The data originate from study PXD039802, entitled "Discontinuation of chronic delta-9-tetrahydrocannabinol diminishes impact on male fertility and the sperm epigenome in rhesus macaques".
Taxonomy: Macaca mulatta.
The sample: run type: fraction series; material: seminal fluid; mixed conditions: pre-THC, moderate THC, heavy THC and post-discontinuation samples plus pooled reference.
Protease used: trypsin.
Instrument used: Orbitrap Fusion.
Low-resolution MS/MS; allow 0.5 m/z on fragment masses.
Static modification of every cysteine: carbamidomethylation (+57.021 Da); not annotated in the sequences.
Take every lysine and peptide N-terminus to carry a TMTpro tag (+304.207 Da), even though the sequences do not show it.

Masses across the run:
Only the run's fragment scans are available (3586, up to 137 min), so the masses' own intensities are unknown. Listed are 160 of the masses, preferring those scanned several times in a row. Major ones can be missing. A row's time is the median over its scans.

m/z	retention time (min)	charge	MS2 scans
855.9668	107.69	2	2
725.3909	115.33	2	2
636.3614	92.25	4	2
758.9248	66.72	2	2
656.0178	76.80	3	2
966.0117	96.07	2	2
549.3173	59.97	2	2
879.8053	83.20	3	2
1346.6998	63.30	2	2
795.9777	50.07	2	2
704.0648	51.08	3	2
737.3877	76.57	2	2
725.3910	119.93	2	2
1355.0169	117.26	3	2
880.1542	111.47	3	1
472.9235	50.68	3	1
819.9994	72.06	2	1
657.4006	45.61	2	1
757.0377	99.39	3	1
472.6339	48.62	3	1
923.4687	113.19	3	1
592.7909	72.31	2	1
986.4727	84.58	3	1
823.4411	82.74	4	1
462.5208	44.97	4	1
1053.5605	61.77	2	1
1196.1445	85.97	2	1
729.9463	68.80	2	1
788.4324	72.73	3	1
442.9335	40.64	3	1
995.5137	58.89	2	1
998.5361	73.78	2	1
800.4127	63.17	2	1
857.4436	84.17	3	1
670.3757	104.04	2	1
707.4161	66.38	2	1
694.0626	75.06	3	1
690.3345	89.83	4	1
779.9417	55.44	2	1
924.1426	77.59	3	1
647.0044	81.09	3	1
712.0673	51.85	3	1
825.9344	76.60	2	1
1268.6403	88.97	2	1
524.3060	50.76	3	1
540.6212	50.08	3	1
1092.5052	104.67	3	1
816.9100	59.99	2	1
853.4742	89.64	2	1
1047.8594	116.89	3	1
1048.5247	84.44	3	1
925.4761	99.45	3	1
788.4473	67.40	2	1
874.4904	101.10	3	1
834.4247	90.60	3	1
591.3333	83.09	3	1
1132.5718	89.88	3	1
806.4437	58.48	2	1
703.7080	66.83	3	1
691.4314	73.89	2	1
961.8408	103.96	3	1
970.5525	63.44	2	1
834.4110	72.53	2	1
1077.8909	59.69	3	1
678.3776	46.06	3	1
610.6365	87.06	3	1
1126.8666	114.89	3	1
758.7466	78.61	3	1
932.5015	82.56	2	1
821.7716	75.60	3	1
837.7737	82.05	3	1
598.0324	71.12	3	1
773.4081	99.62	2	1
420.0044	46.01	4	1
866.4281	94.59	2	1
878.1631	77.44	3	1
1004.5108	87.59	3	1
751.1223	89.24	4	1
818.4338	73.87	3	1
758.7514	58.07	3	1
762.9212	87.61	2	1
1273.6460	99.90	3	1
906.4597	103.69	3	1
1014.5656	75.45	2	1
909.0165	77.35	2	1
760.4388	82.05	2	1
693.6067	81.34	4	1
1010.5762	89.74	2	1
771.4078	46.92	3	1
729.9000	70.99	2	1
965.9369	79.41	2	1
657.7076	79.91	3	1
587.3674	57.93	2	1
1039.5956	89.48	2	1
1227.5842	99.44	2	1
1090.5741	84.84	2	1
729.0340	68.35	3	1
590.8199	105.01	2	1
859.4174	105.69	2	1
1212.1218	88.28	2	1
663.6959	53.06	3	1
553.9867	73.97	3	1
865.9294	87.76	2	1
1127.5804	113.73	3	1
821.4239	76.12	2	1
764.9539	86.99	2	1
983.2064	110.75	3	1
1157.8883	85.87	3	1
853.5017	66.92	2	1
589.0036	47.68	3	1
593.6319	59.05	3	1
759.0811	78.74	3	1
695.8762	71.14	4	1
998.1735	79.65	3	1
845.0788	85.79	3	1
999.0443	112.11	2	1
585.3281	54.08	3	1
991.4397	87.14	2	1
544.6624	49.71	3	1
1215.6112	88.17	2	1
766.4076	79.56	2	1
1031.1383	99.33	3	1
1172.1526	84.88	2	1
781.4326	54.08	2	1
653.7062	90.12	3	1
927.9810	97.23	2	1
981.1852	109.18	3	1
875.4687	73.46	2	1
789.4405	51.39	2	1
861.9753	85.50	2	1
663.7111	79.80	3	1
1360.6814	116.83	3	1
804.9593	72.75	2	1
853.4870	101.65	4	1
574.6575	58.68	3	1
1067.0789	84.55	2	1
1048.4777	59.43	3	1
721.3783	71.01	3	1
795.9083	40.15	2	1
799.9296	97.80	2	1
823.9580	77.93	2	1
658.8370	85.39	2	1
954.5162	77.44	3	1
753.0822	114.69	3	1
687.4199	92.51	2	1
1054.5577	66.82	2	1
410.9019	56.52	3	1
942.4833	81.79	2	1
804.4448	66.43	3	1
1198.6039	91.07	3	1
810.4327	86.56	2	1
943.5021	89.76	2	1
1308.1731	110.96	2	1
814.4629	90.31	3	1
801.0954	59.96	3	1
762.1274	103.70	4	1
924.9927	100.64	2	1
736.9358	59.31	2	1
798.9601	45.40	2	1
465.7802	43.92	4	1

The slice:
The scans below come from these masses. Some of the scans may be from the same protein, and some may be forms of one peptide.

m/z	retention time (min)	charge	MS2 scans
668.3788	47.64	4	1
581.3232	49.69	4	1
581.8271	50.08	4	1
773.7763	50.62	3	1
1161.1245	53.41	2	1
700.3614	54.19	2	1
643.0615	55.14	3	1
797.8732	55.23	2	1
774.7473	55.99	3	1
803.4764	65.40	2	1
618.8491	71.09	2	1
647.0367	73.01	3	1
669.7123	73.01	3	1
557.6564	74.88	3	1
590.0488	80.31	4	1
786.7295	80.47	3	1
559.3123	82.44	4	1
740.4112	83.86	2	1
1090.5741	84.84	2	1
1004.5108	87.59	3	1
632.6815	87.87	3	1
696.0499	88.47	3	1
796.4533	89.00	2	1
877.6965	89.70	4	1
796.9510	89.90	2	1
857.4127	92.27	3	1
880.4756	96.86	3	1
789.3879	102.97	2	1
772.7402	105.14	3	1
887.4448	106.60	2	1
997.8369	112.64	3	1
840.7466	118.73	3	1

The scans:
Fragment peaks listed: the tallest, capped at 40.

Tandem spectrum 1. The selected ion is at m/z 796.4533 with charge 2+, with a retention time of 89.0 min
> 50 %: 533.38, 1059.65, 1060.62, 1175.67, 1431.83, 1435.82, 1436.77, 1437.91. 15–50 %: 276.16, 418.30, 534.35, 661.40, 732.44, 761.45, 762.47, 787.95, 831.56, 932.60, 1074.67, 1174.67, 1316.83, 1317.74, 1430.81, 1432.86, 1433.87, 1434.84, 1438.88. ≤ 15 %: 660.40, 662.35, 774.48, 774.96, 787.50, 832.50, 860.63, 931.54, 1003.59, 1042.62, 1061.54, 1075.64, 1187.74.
Ion assignments:
276.16: y2
660.40: y6
761.45: y7
860.63: y8
931.54: y9
1059.65: y10
1174.67: y11
418.30: b1
533.38: b2
661.40: b3
732.44: b4
831.56: b5
932.60: b6
1003.59: b7
1074.67: b8
1187.74: b9
1316.83: b10
1042.62: y10-17
787.50: precursor-18(2+)
534.35: b2 isotope
762.47: y7 isotope
832.50: b5 isotope
1060.62: y10 isotope
1075.64: b8 isotope
1317.74: b10 isotope
Putative peptide: IDQAVTAALETR, 99%

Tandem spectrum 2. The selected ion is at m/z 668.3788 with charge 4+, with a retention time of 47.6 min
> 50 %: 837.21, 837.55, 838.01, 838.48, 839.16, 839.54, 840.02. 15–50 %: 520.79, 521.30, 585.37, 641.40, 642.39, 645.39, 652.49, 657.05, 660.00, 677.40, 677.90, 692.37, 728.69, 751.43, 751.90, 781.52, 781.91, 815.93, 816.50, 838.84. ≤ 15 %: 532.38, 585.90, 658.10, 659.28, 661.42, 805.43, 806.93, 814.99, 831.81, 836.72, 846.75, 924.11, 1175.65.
Ion assignments:
641.40: y6
751.43: y11(2+)
815.93: y12(2+)
924.11: y14(2+)
645.39: y15(3+)
520.79: b4(2+)
585.37: b5(2+)
677.40: b7(2+) or b10(3+)
642.39: y6 isotope
Putative peptide: KSTDEPSEKDALQPGR, 90%

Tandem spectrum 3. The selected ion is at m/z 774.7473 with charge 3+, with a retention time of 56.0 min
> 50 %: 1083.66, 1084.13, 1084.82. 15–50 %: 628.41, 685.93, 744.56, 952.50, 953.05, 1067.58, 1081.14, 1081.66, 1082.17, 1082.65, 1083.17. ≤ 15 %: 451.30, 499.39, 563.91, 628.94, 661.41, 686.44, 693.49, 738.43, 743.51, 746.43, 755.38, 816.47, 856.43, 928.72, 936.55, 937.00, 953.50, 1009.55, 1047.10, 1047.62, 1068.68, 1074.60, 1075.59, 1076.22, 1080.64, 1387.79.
Ion assignments:
451.30: y1
499.39: y3(2+)
563.91: y4(2+)
628.41: y5(2+)
685.93: y6(2+)
743.51: y7(2+)
953.05: y10(2+)
738.43: b3
952.50: b5
1067.58: b6
936.55: b10(2+)
1068.68: b6 isotope
Putative peptide: LCCVN[Deamidated]DEENKK, 99%

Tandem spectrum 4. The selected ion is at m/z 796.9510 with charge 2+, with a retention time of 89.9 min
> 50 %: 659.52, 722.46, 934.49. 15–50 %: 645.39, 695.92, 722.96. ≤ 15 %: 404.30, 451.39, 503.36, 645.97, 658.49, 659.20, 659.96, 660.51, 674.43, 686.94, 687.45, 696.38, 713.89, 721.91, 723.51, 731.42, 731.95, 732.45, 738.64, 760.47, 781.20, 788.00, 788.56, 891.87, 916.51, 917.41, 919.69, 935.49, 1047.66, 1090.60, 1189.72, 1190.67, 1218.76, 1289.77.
Ion assignments:
674.43: y7
934.49: y9
1090.60: y11
1189.72: y12
404.30: b1
503.36: b2
659.52: b4
919.69: b6
1047.66: b7
1218.76: b9
1289.77: b10
916.51: y9-18
738.64: b5-18
788.00: precursor-18(2+)
935.49: y9 isotope
1190.67: y12 isotope
Putative peptide: VVGVPYQGNATAL, 99%

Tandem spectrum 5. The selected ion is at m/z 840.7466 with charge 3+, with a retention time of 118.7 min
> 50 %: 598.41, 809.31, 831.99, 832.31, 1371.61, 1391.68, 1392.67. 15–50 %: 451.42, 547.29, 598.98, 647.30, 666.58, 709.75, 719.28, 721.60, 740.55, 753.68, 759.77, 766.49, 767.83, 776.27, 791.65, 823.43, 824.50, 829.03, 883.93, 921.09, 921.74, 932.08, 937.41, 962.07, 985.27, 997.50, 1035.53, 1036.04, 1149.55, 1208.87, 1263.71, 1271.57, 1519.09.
Ion assignments:
451.42: y1
598.41: y2
1149.55: y6
547.29: b7(2+)
1208.87: b8
1371.61: b9
759.77: b10(2+)
962.07: b13(2+)
1035.53: b14(2+)
Putative peptide: NFDEALVDYFCDEFK, 90%

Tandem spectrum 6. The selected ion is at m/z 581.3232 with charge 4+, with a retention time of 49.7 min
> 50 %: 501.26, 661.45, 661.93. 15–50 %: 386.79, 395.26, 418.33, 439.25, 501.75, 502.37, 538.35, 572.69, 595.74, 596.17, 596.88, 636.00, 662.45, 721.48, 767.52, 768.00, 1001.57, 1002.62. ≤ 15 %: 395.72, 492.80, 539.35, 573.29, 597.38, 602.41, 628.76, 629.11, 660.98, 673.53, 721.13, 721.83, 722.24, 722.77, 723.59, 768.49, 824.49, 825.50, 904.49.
Ion assignments:
439.25: y3
538.35: y4
395.26: y6(2+)
1001.57: y8
501.26: y8(2+)
825.50: y11(2+)
636.00: y14(3+)
418.33: b1
602.41: b3
673.53: b4
661.45: b7(2+)
767.52: b9(2+)
824.49: b10(2+)
539.35: y4 isotope
1002.62: y8 isotope
Putative peptide: LPSASKEPDNHVYTR, 99%

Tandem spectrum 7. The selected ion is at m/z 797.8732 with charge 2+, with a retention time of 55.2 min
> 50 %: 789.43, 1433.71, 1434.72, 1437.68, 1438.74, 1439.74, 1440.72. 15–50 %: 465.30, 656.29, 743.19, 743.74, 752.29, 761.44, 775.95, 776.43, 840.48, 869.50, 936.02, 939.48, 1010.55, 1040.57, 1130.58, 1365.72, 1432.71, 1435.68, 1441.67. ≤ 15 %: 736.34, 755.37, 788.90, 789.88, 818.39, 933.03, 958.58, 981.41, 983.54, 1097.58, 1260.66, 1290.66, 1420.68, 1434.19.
Ion assignments:
656.29: y5
755.37: y6
869.50: y7
983.54: y8
1130.58: y9
465.30: b1
840.48: b4
939.48: b5
1040.57: b6
1097.58: b7
1260.66: b8
1420.68: b9
788.90: precursor-18(2+)
Putative peptide: CFNNVTGYCR, 99%

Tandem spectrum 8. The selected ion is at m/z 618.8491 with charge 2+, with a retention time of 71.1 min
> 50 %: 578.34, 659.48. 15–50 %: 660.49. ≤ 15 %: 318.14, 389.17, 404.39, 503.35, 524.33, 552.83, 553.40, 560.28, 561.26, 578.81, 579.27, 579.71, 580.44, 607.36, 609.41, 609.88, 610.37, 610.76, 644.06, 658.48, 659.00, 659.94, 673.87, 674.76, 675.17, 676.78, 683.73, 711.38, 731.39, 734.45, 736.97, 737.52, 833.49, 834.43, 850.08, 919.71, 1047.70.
Compared with scan 4, this peptide measures about 356.20 Da lighter. Shared peaks include scan 4's b1, b2, b4, b6 and b7. Shifted by that mass: scan 4's y9 to 578.34 (y5 here), y11 to 734.45 (y7 here), y12 to 833.49 (y8 here).
Ion assignments:
578.34: y5
734.45: y7
833.49: y8
404.39: b1
503.35: b2
659.48: b4
919.71: b6
1047.70: b7
561.26: y5-17
609.88: precursor-18(2+)
834.43: y8 isotope
Putative peptide: VVGVPYQGN, 99%

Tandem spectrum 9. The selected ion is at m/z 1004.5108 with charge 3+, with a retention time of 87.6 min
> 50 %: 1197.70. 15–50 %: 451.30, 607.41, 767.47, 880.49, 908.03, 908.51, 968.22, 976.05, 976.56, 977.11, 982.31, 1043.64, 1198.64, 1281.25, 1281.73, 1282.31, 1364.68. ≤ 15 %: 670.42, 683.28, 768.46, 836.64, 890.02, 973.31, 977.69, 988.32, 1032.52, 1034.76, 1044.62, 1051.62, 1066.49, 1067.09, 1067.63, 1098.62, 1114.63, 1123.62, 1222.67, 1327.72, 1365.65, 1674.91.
Ion assignments:
451.30: y1
607.41: y3
767.47: y4
880.49: y5
1043.64: y6
1114.63: y7
908.03: y15(2+)
683.28: b3
1098.62: b7
1197.70: b8
1066.49: b18(2+)
1281.25: b22(2+)
890.02: b15-18(2+)
976.05: b17-18(2+)
768.46: y4 isotope
1044.62: y6 isotope
1198.64: b8 isotope
Putative peptide: TYNTN[Deamidated]AQVPDSAGTATAYLCGVK, 40%; alternatively TYNTNAQ[Deamidated]VPDSAGTATAYLCGVK, 30%; alternatively TYN[Deamidated]TNAQVPDSAGTATAYLCGVK, 10%
Localization is not certain.

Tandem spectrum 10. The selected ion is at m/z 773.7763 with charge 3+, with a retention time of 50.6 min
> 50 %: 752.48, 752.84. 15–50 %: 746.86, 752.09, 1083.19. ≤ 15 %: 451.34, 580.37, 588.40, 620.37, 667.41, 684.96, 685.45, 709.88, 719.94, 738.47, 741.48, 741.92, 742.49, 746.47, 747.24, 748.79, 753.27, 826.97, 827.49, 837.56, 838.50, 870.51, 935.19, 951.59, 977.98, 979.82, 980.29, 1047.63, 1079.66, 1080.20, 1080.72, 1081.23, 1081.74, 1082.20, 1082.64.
Ion assignments:
451.34: y1
580.37: y2
667.41: y3
837.56: y5
951.59: y6
1080.72: y7
620.37: b5(2+)
684.96: b6(2+)
741.92: b7(2+)
826.97: b9(2+)
870.51: b10(2+)
935.19: b11(2+)
Putative peptide: KM[Oxidation]QQVENGLSEK, 99%

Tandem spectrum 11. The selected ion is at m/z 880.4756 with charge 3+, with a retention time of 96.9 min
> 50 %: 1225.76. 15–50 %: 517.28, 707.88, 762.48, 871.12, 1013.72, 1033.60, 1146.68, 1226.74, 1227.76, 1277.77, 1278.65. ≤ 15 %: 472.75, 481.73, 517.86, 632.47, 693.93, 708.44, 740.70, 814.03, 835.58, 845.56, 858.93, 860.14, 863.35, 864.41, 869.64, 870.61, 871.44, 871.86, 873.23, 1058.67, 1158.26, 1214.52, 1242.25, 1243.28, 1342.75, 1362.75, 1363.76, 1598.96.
Ion assignments:
869.64: y8
1013.72: y10
1225.76: y12
1362.75: y13
762.48: b4
863.35: b5
1033.60: b7
1146.68: b8
1277.77: b9
707.88: b10(2+)
814.03: b12(2+)
517.28: b2-17
845.56: b5-18
1226.74: y12 isotope
1278.65: b9 isotope
Putative peptide: NDLDTVALMHPDGSAVVVVLNR, 90%

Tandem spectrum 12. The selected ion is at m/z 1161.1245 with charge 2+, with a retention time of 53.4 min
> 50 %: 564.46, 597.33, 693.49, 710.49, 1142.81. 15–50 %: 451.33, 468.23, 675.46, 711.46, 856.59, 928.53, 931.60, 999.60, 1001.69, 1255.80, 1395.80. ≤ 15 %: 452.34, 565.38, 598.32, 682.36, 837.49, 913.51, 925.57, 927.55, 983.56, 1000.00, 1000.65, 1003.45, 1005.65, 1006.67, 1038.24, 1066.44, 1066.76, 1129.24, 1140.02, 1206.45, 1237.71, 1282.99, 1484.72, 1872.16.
Ion assignments:
451.33: y1
1255.80: y5
1484.72: y7
837.49: b4
1066.44: b6
1237.71: y5-18
710.49: a3
452.34: y1 isotope
Putative peptide: LCCVNDEENKK, 90%

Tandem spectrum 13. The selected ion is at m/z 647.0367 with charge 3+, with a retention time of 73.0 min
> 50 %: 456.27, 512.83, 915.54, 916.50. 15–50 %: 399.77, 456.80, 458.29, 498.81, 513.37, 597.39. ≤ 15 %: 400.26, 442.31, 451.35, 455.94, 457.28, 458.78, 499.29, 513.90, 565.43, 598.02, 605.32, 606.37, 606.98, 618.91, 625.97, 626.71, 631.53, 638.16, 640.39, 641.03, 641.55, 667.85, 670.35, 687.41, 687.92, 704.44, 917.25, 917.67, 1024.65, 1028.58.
Ion assignments:
605.32: y5
704.44: y6
915.54: y8
458.29: y8(2+)
1028.58: y9
670.35: b3
399.77: b4(2+)
456.27: b5(2+)
1024.65: b6
512.83: b6(2+)
667.85: b9(2+)
687.41: y6-17
641.03: precursor-18(3+)
916.50: y8 isotope
Putative peptide: LHDQLLPNVTTVER, 90%

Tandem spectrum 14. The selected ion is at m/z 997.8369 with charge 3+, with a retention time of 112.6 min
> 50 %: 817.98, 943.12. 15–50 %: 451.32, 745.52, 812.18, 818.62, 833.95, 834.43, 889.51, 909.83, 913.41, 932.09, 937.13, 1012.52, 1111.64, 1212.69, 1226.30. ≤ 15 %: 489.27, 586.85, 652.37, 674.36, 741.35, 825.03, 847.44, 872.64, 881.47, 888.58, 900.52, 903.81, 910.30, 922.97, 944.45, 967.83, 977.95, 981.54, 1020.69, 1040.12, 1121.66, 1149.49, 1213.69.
Ion assignments:
741.35: y6
812.18: y7
913.41: y8
1012.52: y9
1111.64: y10
1212.69: y11
674.36: b4
745.52: b5
889.51: b7
1020.69: b8
1121.66: b9
833.95: b14(2+)
1040.12: b18(2+)
943.12: b25(3+)
825.03: b14-18(2+)
881.47: b15-18(2+)
932.09: b16-18(2+)
981.54: b17-18(2+)
489.27: y4 or b2
1213.69: y11 isotope
Putative peptide: AIGQAGSMTSLEDTLTVVTADHSHVF, 90%

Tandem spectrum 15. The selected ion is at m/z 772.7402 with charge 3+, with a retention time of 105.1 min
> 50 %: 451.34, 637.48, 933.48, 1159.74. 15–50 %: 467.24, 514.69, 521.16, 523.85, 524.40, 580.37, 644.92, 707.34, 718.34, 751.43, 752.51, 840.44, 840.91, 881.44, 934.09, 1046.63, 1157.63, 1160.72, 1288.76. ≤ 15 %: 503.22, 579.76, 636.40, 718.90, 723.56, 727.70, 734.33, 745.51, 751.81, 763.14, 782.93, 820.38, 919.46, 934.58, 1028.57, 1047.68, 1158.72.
Ion assignments:
451.34: y1
637.48: y2
752.51: y3
881.44: y4
1028.57: y5
1157.63: y6
820.38: b5
1046.63: b7
523.85: b7(2+)
1159.74: b8
580.37: b8(2+)
1288.76: b9
644.92: b9(2+)
718.34: b10(2+)
782.93: b11(2+)
840.44: b12(2+)
933.48: b13(2+) or b6
1047.68: b7 isotope
1158.72: y6 isotope
1160.72: b8 isotope
Putative peptide: MGPTELLIEM[Oxidation]EDWK, 99%

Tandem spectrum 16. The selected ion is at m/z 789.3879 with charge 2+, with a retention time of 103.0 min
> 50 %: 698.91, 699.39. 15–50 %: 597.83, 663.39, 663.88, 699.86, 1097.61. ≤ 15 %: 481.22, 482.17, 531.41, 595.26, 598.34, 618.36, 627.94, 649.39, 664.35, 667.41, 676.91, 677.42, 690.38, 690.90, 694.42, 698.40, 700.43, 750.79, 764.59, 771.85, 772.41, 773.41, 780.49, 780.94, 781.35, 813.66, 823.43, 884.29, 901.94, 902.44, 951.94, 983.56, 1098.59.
Ion assignments:
481.22: y4
595.26: y5
884.29: y7
531.41: b2
694.42: b3
823.43: b4
983.56: b5
1097.61: b6
780.49: precursor-18(2+)
482.17: y4 isotope
1098.59: b6 isotope
Putative peptide: LLYECNPMAY, 90%

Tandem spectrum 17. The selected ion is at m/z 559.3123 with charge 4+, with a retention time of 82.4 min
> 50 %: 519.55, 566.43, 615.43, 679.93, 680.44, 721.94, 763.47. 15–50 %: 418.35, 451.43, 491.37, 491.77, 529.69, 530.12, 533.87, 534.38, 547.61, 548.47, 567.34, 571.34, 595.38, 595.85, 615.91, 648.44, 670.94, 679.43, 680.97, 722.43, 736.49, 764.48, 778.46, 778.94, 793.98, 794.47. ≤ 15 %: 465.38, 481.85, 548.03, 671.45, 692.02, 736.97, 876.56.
Ion assignments:
451.43: y1
566.43: y2
679.43: y3
465.38: y5(2+)
533.87: y6(2+)
615.43: y7(2+)
679.93: y8(2+)
736.49: y9(2+)
793.98: y10(2+)
529.69: y10(3+)
418.35: b1
648.44: b3
763.47: b4
876.56: b5
721.94: b9(2+)
778.46: b10(2+)
670.94: y8-18(2+)
491.37: a2
519.55: b2 or b10(3+)
567.34: y2 isotope
764.48: b4 isotope
Putative peptide: LTEDLEYHHLLDK, 99%

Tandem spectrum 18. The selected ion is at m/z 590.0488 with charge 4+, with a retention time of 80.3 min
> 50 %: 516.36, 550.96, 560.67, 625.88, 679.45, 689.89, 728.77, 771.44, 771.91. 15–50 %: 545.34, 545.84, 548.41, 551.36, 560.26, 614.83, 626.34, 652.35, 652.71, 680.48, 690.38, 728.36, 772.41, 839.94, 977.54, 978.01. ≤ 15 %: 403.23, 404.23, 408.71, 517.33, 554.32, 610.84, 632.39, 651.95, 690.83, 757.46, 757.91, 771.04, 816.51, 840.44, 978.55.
Ion assignments:
403.23: y3
516.36: y4
679.45: y5
816.51: y6
554.32: y8(2+)
977.54: y15(2+)
632.39: b3
625.88: b8(2+)
689.89: b9(2+)
771.44: b10(2+)
839.94: b11(2+)
614.83: b12(3+)
728.36: b15(3+)
652.35: y15(3+) or b13(3+)
517.33: y4 isotope
680.48: y5 isotope
Putative peptide: VPMMSREDQYHYLLDR, 99%

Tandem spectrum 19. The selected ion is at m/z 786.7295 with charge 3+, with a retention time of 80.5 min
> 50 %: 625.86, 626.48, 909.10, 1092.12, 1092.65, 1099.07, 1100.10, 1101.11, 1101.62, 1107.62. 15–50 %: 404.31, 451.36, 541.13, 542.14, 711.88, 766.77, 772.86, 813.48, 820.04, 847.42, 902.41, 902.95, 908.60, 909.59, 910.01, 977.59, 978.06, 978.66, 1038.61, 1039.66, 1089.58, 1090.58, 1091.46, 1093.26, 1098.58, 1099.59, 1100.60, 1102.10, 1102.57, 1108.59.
Ion assignments:
1107.62: y8
451.36: y10(3+)
977.59: y15(2+)
404.31: b1
625.86: b8(2+)
1092.12: b15(2+)
1089.58: y8-18
1090.58: y8-17
1108.59: y8 isotope
Putative peptide: VPMMSREDQYHYLLDR with an M+1 precursor, 40%

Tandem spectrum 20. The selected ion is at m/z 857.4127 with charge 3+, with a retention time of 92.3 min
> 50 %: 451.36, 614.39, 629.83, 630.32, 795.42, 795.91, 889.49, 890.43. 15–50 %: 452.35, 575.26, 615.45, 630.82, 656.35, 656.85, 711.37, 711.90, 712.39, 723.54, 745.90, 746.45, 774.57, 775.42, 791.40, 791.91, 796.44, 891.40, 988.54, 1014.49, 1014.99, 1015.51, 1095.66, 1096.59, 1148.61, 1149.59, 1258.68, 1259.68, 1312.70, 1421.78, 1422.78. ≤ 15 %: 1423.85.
Ion assignments:
451.36: y1
614.39: y2
774.57: y3
889.49: y4
988.54: y5
1148.61: y6
656.35: y7(2+)
723.54: b4
1095.66: b7
1258.68: b8
629.83: b8(2+)
1421.78: b9
711.37: b9(2+)
791.40: b10(2+)
615.45: y2 isotope
775.42: y3 isotope
890.43: y4 isotope
1096.59: b7 isotope
1149.59: y6 isotope
1422.78: b9 isotope
Putative peptide: FTAVEDQYYCVDCYK with an M+1 precursor, 90%

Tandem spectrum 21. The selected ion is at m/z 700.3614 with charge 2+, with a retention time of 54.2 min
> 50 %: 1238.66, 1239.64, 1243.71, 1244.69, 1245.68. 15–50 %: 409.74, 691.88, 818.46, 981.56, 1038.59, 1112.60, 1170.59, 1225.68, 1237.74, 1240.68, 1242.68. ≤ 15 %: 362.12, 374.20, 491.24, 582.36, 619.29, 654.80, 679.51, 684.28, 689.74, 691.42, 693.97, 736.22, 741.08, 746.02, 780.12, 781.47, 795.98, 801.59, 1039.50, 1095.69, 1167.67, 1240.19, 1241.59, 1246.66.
Ion assignments:
582.36: y4
781.47: y6
1038.59: y8
619.29: b3
818.46: b5
981.56: b6
1112.60: b7
1225.68: b8
801.59: b5-17
691.42: precursor-18(2+)
1039.50: y8 isotope
Putative peptide: GPCQAYMIR, 99%

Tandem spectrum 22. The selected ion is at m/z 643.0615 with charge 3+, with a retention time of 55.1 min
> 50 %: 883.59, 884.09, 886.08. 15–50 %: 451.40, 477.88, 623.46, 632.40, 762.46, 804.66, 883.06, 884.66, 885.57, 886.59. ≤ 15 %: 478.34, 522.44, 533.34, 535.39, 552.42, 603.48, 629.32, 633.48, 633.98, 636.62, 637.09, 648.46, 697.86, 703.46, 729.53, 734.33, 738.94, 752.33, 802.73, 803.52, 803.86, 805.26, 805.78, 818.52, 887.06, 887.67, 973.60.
Ion assignments:
451.40: y1
522.44: y2
477.88: y3(2+)
535.39: y4(2+)
648.46: y6(2+)
697.86: y7(2+)
762.46: y8(2+)
533.34: b2
632.40: b3
729.53: b4
973.60: b6
703.46: b7(2+)
738.94: b8(2+)
Putative peptide: VEVPEDKAK, 99%

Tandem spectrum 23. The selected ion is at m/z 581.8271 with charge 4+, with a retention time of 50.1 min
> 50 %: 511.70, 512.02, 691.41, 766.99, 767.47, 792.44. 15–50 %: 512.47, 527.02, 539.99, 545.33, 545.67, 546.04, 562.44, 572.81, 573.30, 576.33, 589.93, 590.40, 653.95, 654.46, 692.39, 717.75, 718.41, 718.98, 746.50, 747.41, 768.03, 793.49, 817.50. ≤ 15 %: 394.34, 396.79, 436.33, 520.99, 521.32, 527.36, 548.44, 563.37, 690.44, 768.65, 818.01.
Ion assignments:
576.33: y4
746.50: y6
589.93: y7(2+)
653.95: y8(2+)
718.41: y9(2+)
766.99: y10(2+)
511.70: y10(3+)
817.50: y11(2+)
545.67: y11(3+)
562.44: b3
691.41: b4
792.44: b5
563.37: b3 isotope
692.39: b4 isotope
747.41: y6 isotope
793.49: b5 isotope
Putative peptide: ASVETPEQKGLTYHR, 99%

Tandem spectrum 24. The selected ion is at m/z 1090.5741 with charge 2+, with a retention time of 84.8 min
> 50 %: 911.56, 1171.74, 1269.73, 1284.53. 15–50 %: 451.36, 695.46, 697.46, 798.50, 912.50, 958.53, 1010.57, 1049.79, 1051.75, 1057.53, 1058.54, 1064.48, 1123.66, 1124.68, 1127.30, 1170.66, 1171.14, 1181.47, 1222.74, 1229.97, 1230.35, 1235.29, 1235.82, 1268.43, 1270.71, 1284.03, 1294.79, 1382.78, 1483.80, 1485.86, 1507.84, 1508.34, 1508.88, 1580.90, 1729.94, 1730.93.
Ion assignments:
695.46: y3
911.56: y5
1010.57: y6
1123.66: y7
1222.74: y8
1382.78: y9
1483.80: y10
697.46: b4
798.50: b5
958.53: b6
1057.53: b7
1170.66: b8
1269.73: b9
1485.86: b11
1729.94: b13
451.36: y1 or a2
912.50: y5 isotope
1058.54: b7 isotope
1124.68: y7 isotope
1270.71: b9 isotope
1730.93: b13 isotope
Putative peptide: SSFATCVLVSEEDK, 99%

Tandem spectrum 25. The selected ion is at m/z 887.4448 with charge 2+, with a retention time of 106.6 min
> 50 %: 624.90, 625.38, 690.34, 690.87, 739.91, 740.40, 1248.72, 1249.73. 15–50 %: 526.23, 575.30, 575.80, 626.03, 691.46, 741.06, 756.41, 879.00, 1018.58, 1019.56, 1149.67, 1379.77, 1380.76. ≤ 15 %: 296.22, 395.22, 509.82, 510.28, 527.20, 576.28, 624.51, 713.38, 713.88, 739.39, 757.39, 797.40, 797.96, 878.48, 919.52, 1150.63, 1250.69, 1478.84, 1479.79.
Ion assignments:
296.22: y2
395.22: y3
526.23: y4
625.38: y5
756.41: y6
919.52: b6
1018.58: b7
1149.67: b8
1248.72: b9
1379.77: b10
1478.84: b11
739.39: y6-17
878.48: precursor-18(2+)
527.20: y4 isotope
757.39: y6 isotope
1019.56: b7 isotope
1150.63: b8 isotope
1249.73: b9 isotope
Putative peptide: NLDSNAVMVMVNY, 99%

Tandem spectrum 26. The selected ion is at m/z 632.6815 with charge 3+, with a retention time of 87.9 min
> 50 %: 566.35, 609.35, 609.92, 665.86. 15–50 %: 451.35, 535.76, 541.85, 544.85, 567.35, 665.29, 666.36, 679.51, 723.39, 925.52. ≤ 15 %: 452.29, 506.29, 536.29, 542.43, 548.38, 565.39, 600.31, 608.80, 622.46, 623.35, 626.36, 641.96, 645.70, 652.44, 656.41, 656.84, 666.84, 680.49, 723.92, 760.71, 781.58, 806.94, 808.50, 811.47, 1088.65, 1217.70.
Ion assignments:
451.35: y1
566.35: y2
808.50: y4
652.44: b3
781.58: b4
925.52: b6
1088.65: b7
544.85: b7(2+)
1217.70: b8
609.35: b8(2+)
665.86: b9(2+)
548.38: y2-18
535.76: b7-18(2+)
600.31: b8-18(2+)
656.84: b9-18(2+)
679.51: y3 or y9(2+)
567.35: y2 isotope
Putative peptide: FSIEGSYQ[Deamidated]LDK, 98%

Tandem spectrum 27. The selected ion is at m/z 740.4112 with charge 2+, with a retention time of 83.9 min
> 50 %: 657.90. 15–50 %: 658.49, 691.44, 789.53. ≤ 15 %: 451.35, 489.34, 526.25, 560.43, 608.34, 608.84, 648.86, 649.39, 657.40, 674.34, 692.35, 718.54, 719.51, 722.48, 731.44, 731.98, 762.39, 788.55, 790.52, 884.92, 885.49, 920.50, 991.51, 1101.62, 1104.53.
Ion assignments:
691.44: y6
762.39: y7
920.50: y9
560.43: b3
718.54: b5
789.53: b6
1101.62: b9
692.35: y6 isotope
719.51: b5 isotope
790.52: b6 isotope
Putative peptide: ALASAAPSQNVF, 99%

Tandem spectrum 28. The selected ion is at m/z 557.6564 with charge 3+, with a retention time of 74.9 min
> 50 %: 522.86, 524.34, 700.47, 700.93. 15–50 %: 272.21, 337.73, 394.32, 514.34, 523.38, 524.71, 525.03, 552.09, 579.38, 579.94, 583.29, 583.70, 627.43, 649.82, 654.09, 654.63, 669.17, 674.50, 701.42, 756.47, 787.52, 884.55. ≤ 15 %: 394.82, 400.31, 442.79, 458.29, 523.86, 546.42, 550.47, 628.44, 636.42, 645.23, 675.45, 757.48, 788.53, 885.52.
Ion assignments:
272.21: y2
400.31: y3
514.34: y4
627.43: y5
756.47: y6
884.55: y7
442.79: y7(2+)
674.50: b3
787.52: b4
458.29: b5(2+)
522.86: b6(2+)
579.38: b7(2+)
636.42: b8(2+)
700.47: b9(2+)
552.09: precursor-18(3+)
628.44: y5 isotope
675.45: b3 isotope
757.48: y6 isotope
788.53: b4 isotope
885.52: y7 isotope
Putative peptide: QQLLQELNQPR, 99%

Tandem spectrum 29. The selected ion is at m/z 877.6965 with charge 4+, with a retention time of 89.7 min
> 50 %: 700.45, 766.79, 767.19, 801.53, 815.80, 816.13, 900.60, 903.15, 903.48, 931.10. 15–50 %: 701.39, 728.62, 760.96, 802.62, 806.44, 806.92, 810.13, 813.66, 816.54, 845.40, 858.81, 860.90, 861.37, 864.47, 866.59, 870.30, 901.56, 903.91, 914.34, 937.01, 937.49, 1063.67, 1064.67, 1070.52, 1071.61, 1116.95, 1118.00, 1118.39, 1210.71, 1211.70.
Ion assignments:
700.45: y6
801.53: y7
900.60: y8
1063.67: y9
1210.71: y10
813.66: y18(3+)
1070.52: b6
728.62: b13(3+)
766.79: b14(3+)
816.13: b15(3+)
903.48: b17(3+)
937.01: b18(3+)
701.39: y6 isotope
802.62: y7 isotope
901.56: y8 isotope
1064.67: y9 isotope
1071.61: b6 isotope
Putative peptide: WETSFN[Deamidated]HKGTQEQDFYVTPETVVR, 60%; alternatively WETSFNHKGTQEQ[Deamidated]DFYVTPETVVR, 10%; alternatively WETSFNHKGTQ[Deamidated]EQDFYVTPETVVR, 10%
Localization is not certain.

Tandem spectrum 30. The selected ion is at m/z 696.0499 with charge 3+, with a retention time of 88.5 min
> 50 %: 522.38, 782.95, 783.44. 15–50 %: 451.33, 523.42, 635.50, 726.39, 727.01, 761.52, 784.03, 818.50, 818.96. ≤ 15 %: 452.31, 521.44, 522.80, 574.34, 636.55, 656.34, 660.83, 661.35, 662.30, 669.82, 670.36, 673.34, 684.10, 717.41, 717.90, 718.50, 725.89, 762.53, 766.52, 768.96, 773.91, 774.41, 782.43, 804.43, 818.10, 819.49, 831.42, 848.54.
Ion assignments:
451.33: y1
522.38: y2
635.50: y3
761.52: b4
848.54: b5
669.82: b9(2+)
726.39: b10(2+)
782.95: b11(2+)
818.50: b12(2+)
452.31: y1 isotope
636.55: y3 isotope
762.53: b4 isotope
Putative peptide: VEDLSTCNDLIAK, 85%

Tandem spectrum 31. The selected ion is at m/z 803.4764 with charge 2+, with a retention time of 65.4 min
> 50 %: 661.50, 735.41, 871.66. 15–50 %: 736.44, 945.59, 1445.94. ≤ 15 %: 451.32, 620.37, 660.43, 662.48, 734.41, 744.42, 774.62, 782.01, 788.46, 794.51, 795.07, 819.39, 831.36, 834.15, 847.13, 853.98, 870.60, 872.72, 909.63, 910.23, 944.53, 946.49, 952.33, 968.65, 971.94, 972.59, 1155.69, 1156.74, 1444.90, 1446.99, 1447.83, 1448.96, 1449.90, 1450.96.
Ion assignments:
451.32: y1
661.50: y3
774.62: y4
871.66: y5
620.37: b3
735.41: b4
945.59: b6
1155.69: b8
968.65: y6-18
794.51: precursor-18(2+)
662.48: y3 isotope
736.44: b4 isotope
872.72: y5 isotope
946.49: b6 isotope
1156.74: b8 isotope
Putative peptide: NSNDPLPLK, 99%

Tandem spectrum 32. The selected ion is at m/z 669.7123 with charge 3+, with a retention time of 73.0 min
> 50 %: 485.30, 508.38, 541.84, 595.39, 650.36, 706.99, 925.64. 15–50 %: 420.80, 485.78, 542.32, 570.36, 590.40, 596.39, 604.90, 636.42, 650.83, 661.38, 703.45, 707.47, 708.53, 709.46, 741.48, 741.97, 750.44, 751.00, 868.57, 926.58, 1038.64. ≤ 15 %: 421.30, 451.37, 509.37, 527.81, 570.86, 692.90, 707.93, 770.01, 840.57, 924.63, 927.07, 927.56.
Ion assignments:
451.37: y1
508.38: y2
595.39: y3
708.53: y4
868.57: y5
925.64: y6
1038.64: y7
590.40: b3
703.45: b4
840.57: b5
420.80: b5(2+)
485.30: b6(2+)
541.84: b7(2+)
570.36: b8(2+)
650.36: b9(2+)
706.99: b10(2+)
750.44: b11(2+)
741.48: b11-18(2+)
770.01: b12-18(2+)
509.37: y2 isotope
596.39: y3 isotope
926.58: y6 isotope
Putative peptide: VGEIHEIGCLSGK, 99%

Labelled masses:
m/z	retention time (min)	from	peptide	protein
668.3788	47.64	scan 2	KSTDEPSEKDALQPGR	FBP1
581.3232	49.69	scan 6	LPSASKEPDNHVYTR	a variant or close relative of Glutathione hydrolase (A0A5F7ZVA7)
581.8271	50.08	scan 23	ASVETPEQKGLTYHR	Glutathione hydrolase (A0A5F7ZVA7)
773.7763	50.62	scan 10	KM[Oxidation]QQVENGLSEK	SERPINA5
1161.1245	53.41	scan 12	LCCVNDEENKK	Beta-defensin (A0A8J8XVF9)
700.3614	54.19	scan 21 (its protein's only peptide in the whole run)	GPCQAYMIR	SPINT3 (rests on one peptide)
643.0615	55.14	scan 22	VEVPEDKAK	HSPA4L
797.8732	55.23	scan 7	CFNNVTGYCR	Beta-defensin (A0A8J8XVF9)
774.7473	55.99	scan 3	LCCVN[Deamidated]DEENKK	Beta-defensin (A0A8J8XVF9)
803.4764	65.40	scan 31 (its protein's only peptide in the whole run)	NSNDPLPLK	ATP binding cassette subfamily A member 15 (F7DC57) (rests on one peptide)
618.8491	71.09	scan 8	VVGVPYQGN	SERPINA5
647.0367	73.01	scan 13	LHDQLLPNVTTVER	Glutathione hydrolase (A0A5F7ZVA7)
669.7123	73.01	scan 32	VGEIHEIGCLSGK	Beta-defensin (A0A8J8XVF9)
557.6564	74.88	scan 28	QQLLQELNQPR	SERPINA5
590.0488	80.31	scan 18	VPMMSREDQYHYLLDR	SERPINA5
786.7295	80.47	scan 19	VPMMSREDQYHYLLDR with an M+1 precursor (only a guess)	SERPINA5, if the peptide is right
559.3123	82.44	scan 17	LTEDLEYHHLLDK	OSBP2
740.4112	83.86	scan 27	ALASAAPSQNVF	SERPINA5
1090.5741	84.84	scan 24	SSFATCVLVSEEDK	FBP1
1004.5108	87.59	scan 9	TYNTN[Deamidated]AQVPDSAGTATAYLCGVK (site uncertain)	ALPL
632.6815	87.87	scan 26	FSIEGSYQ[Deamidated]LDK	SERPINA5
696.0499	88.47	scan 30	VEDLSTCNDLIAK	-
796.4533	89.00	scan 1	IDQAVTAALETR	Glutathione hydrolase (A0A5F7ZVA7)
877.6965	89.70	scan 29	WETSFN[Deamidated]HKGTQEQDFYVTPETVVR (uncertain)	SERPINA5, if the peptide is right
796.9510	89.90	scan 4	VVGVPYQGNATAL	SERPINA5
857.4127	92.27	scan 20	FTAVEDQYYCVDCYK with an M+1 precursor	FHL1
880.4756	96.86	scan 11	NDLDTVALMHPDGSAVVVVLNR	GBA
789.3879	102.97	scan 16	LLYECNPMAY	FBP1
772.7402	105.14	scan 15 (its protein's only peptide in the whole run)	MGPTELLIEM[Oxidation]EDWK	FGB (rests on one peptide)
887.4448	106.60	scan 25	NLDSNAVMVMVNY	SERPINA5
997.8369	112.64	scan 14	AIGQAGSMTSLEDTLTVVTADHSHVF	ALPL
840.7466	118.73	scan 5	NFDEALVDYFCDEFK	HSPA4L

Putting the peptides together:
- Scans 1, 6, 13 and 23: 4 peptides of Glutathione hydrolase (LOC700936, A0A5F7ZVA7) or of its close relatives.
- Scans 2, 16 and 24: 3 peptides of Fructose-1,6-bisphosphatase 1 (FBP1, F6YGC3). These scans cover residues 214-227, 269-284 and 404-413 of its 467 residues.
- Scans 3, 7, 12 and 32: 3 peptides of Beta-defensin (EGK_02552, A0A8J8XVF9). These scans cover residues 24-33 and 38-61 of its 93 residues.
- Scans 4, 8, 10, 18, 25, 26, 27 and 28: 8 peptides of Serpin family A member 5 (SERPINA5, A0A5F8AF89). These scans cover residues 158-169, 215-225, 293-305, 336-351, 357-369, 377-388 and 409-419 of its 1039 residues. Scans 19 and 29 may belong here too.
- Scans 5 and 22: 2 peptides of Heat shock 70 kDa protein 4L (HSPA4L, A0A1D5R641). These scans cover residues 235-249 and 794-802 of its 840 residues.
- Scans 9 and 14: 2 peptides of Alkaline phosphatase (ALPL, A0A1D5R5B1). These scans cover residues 100-122 and 358-383 of its 524 residues.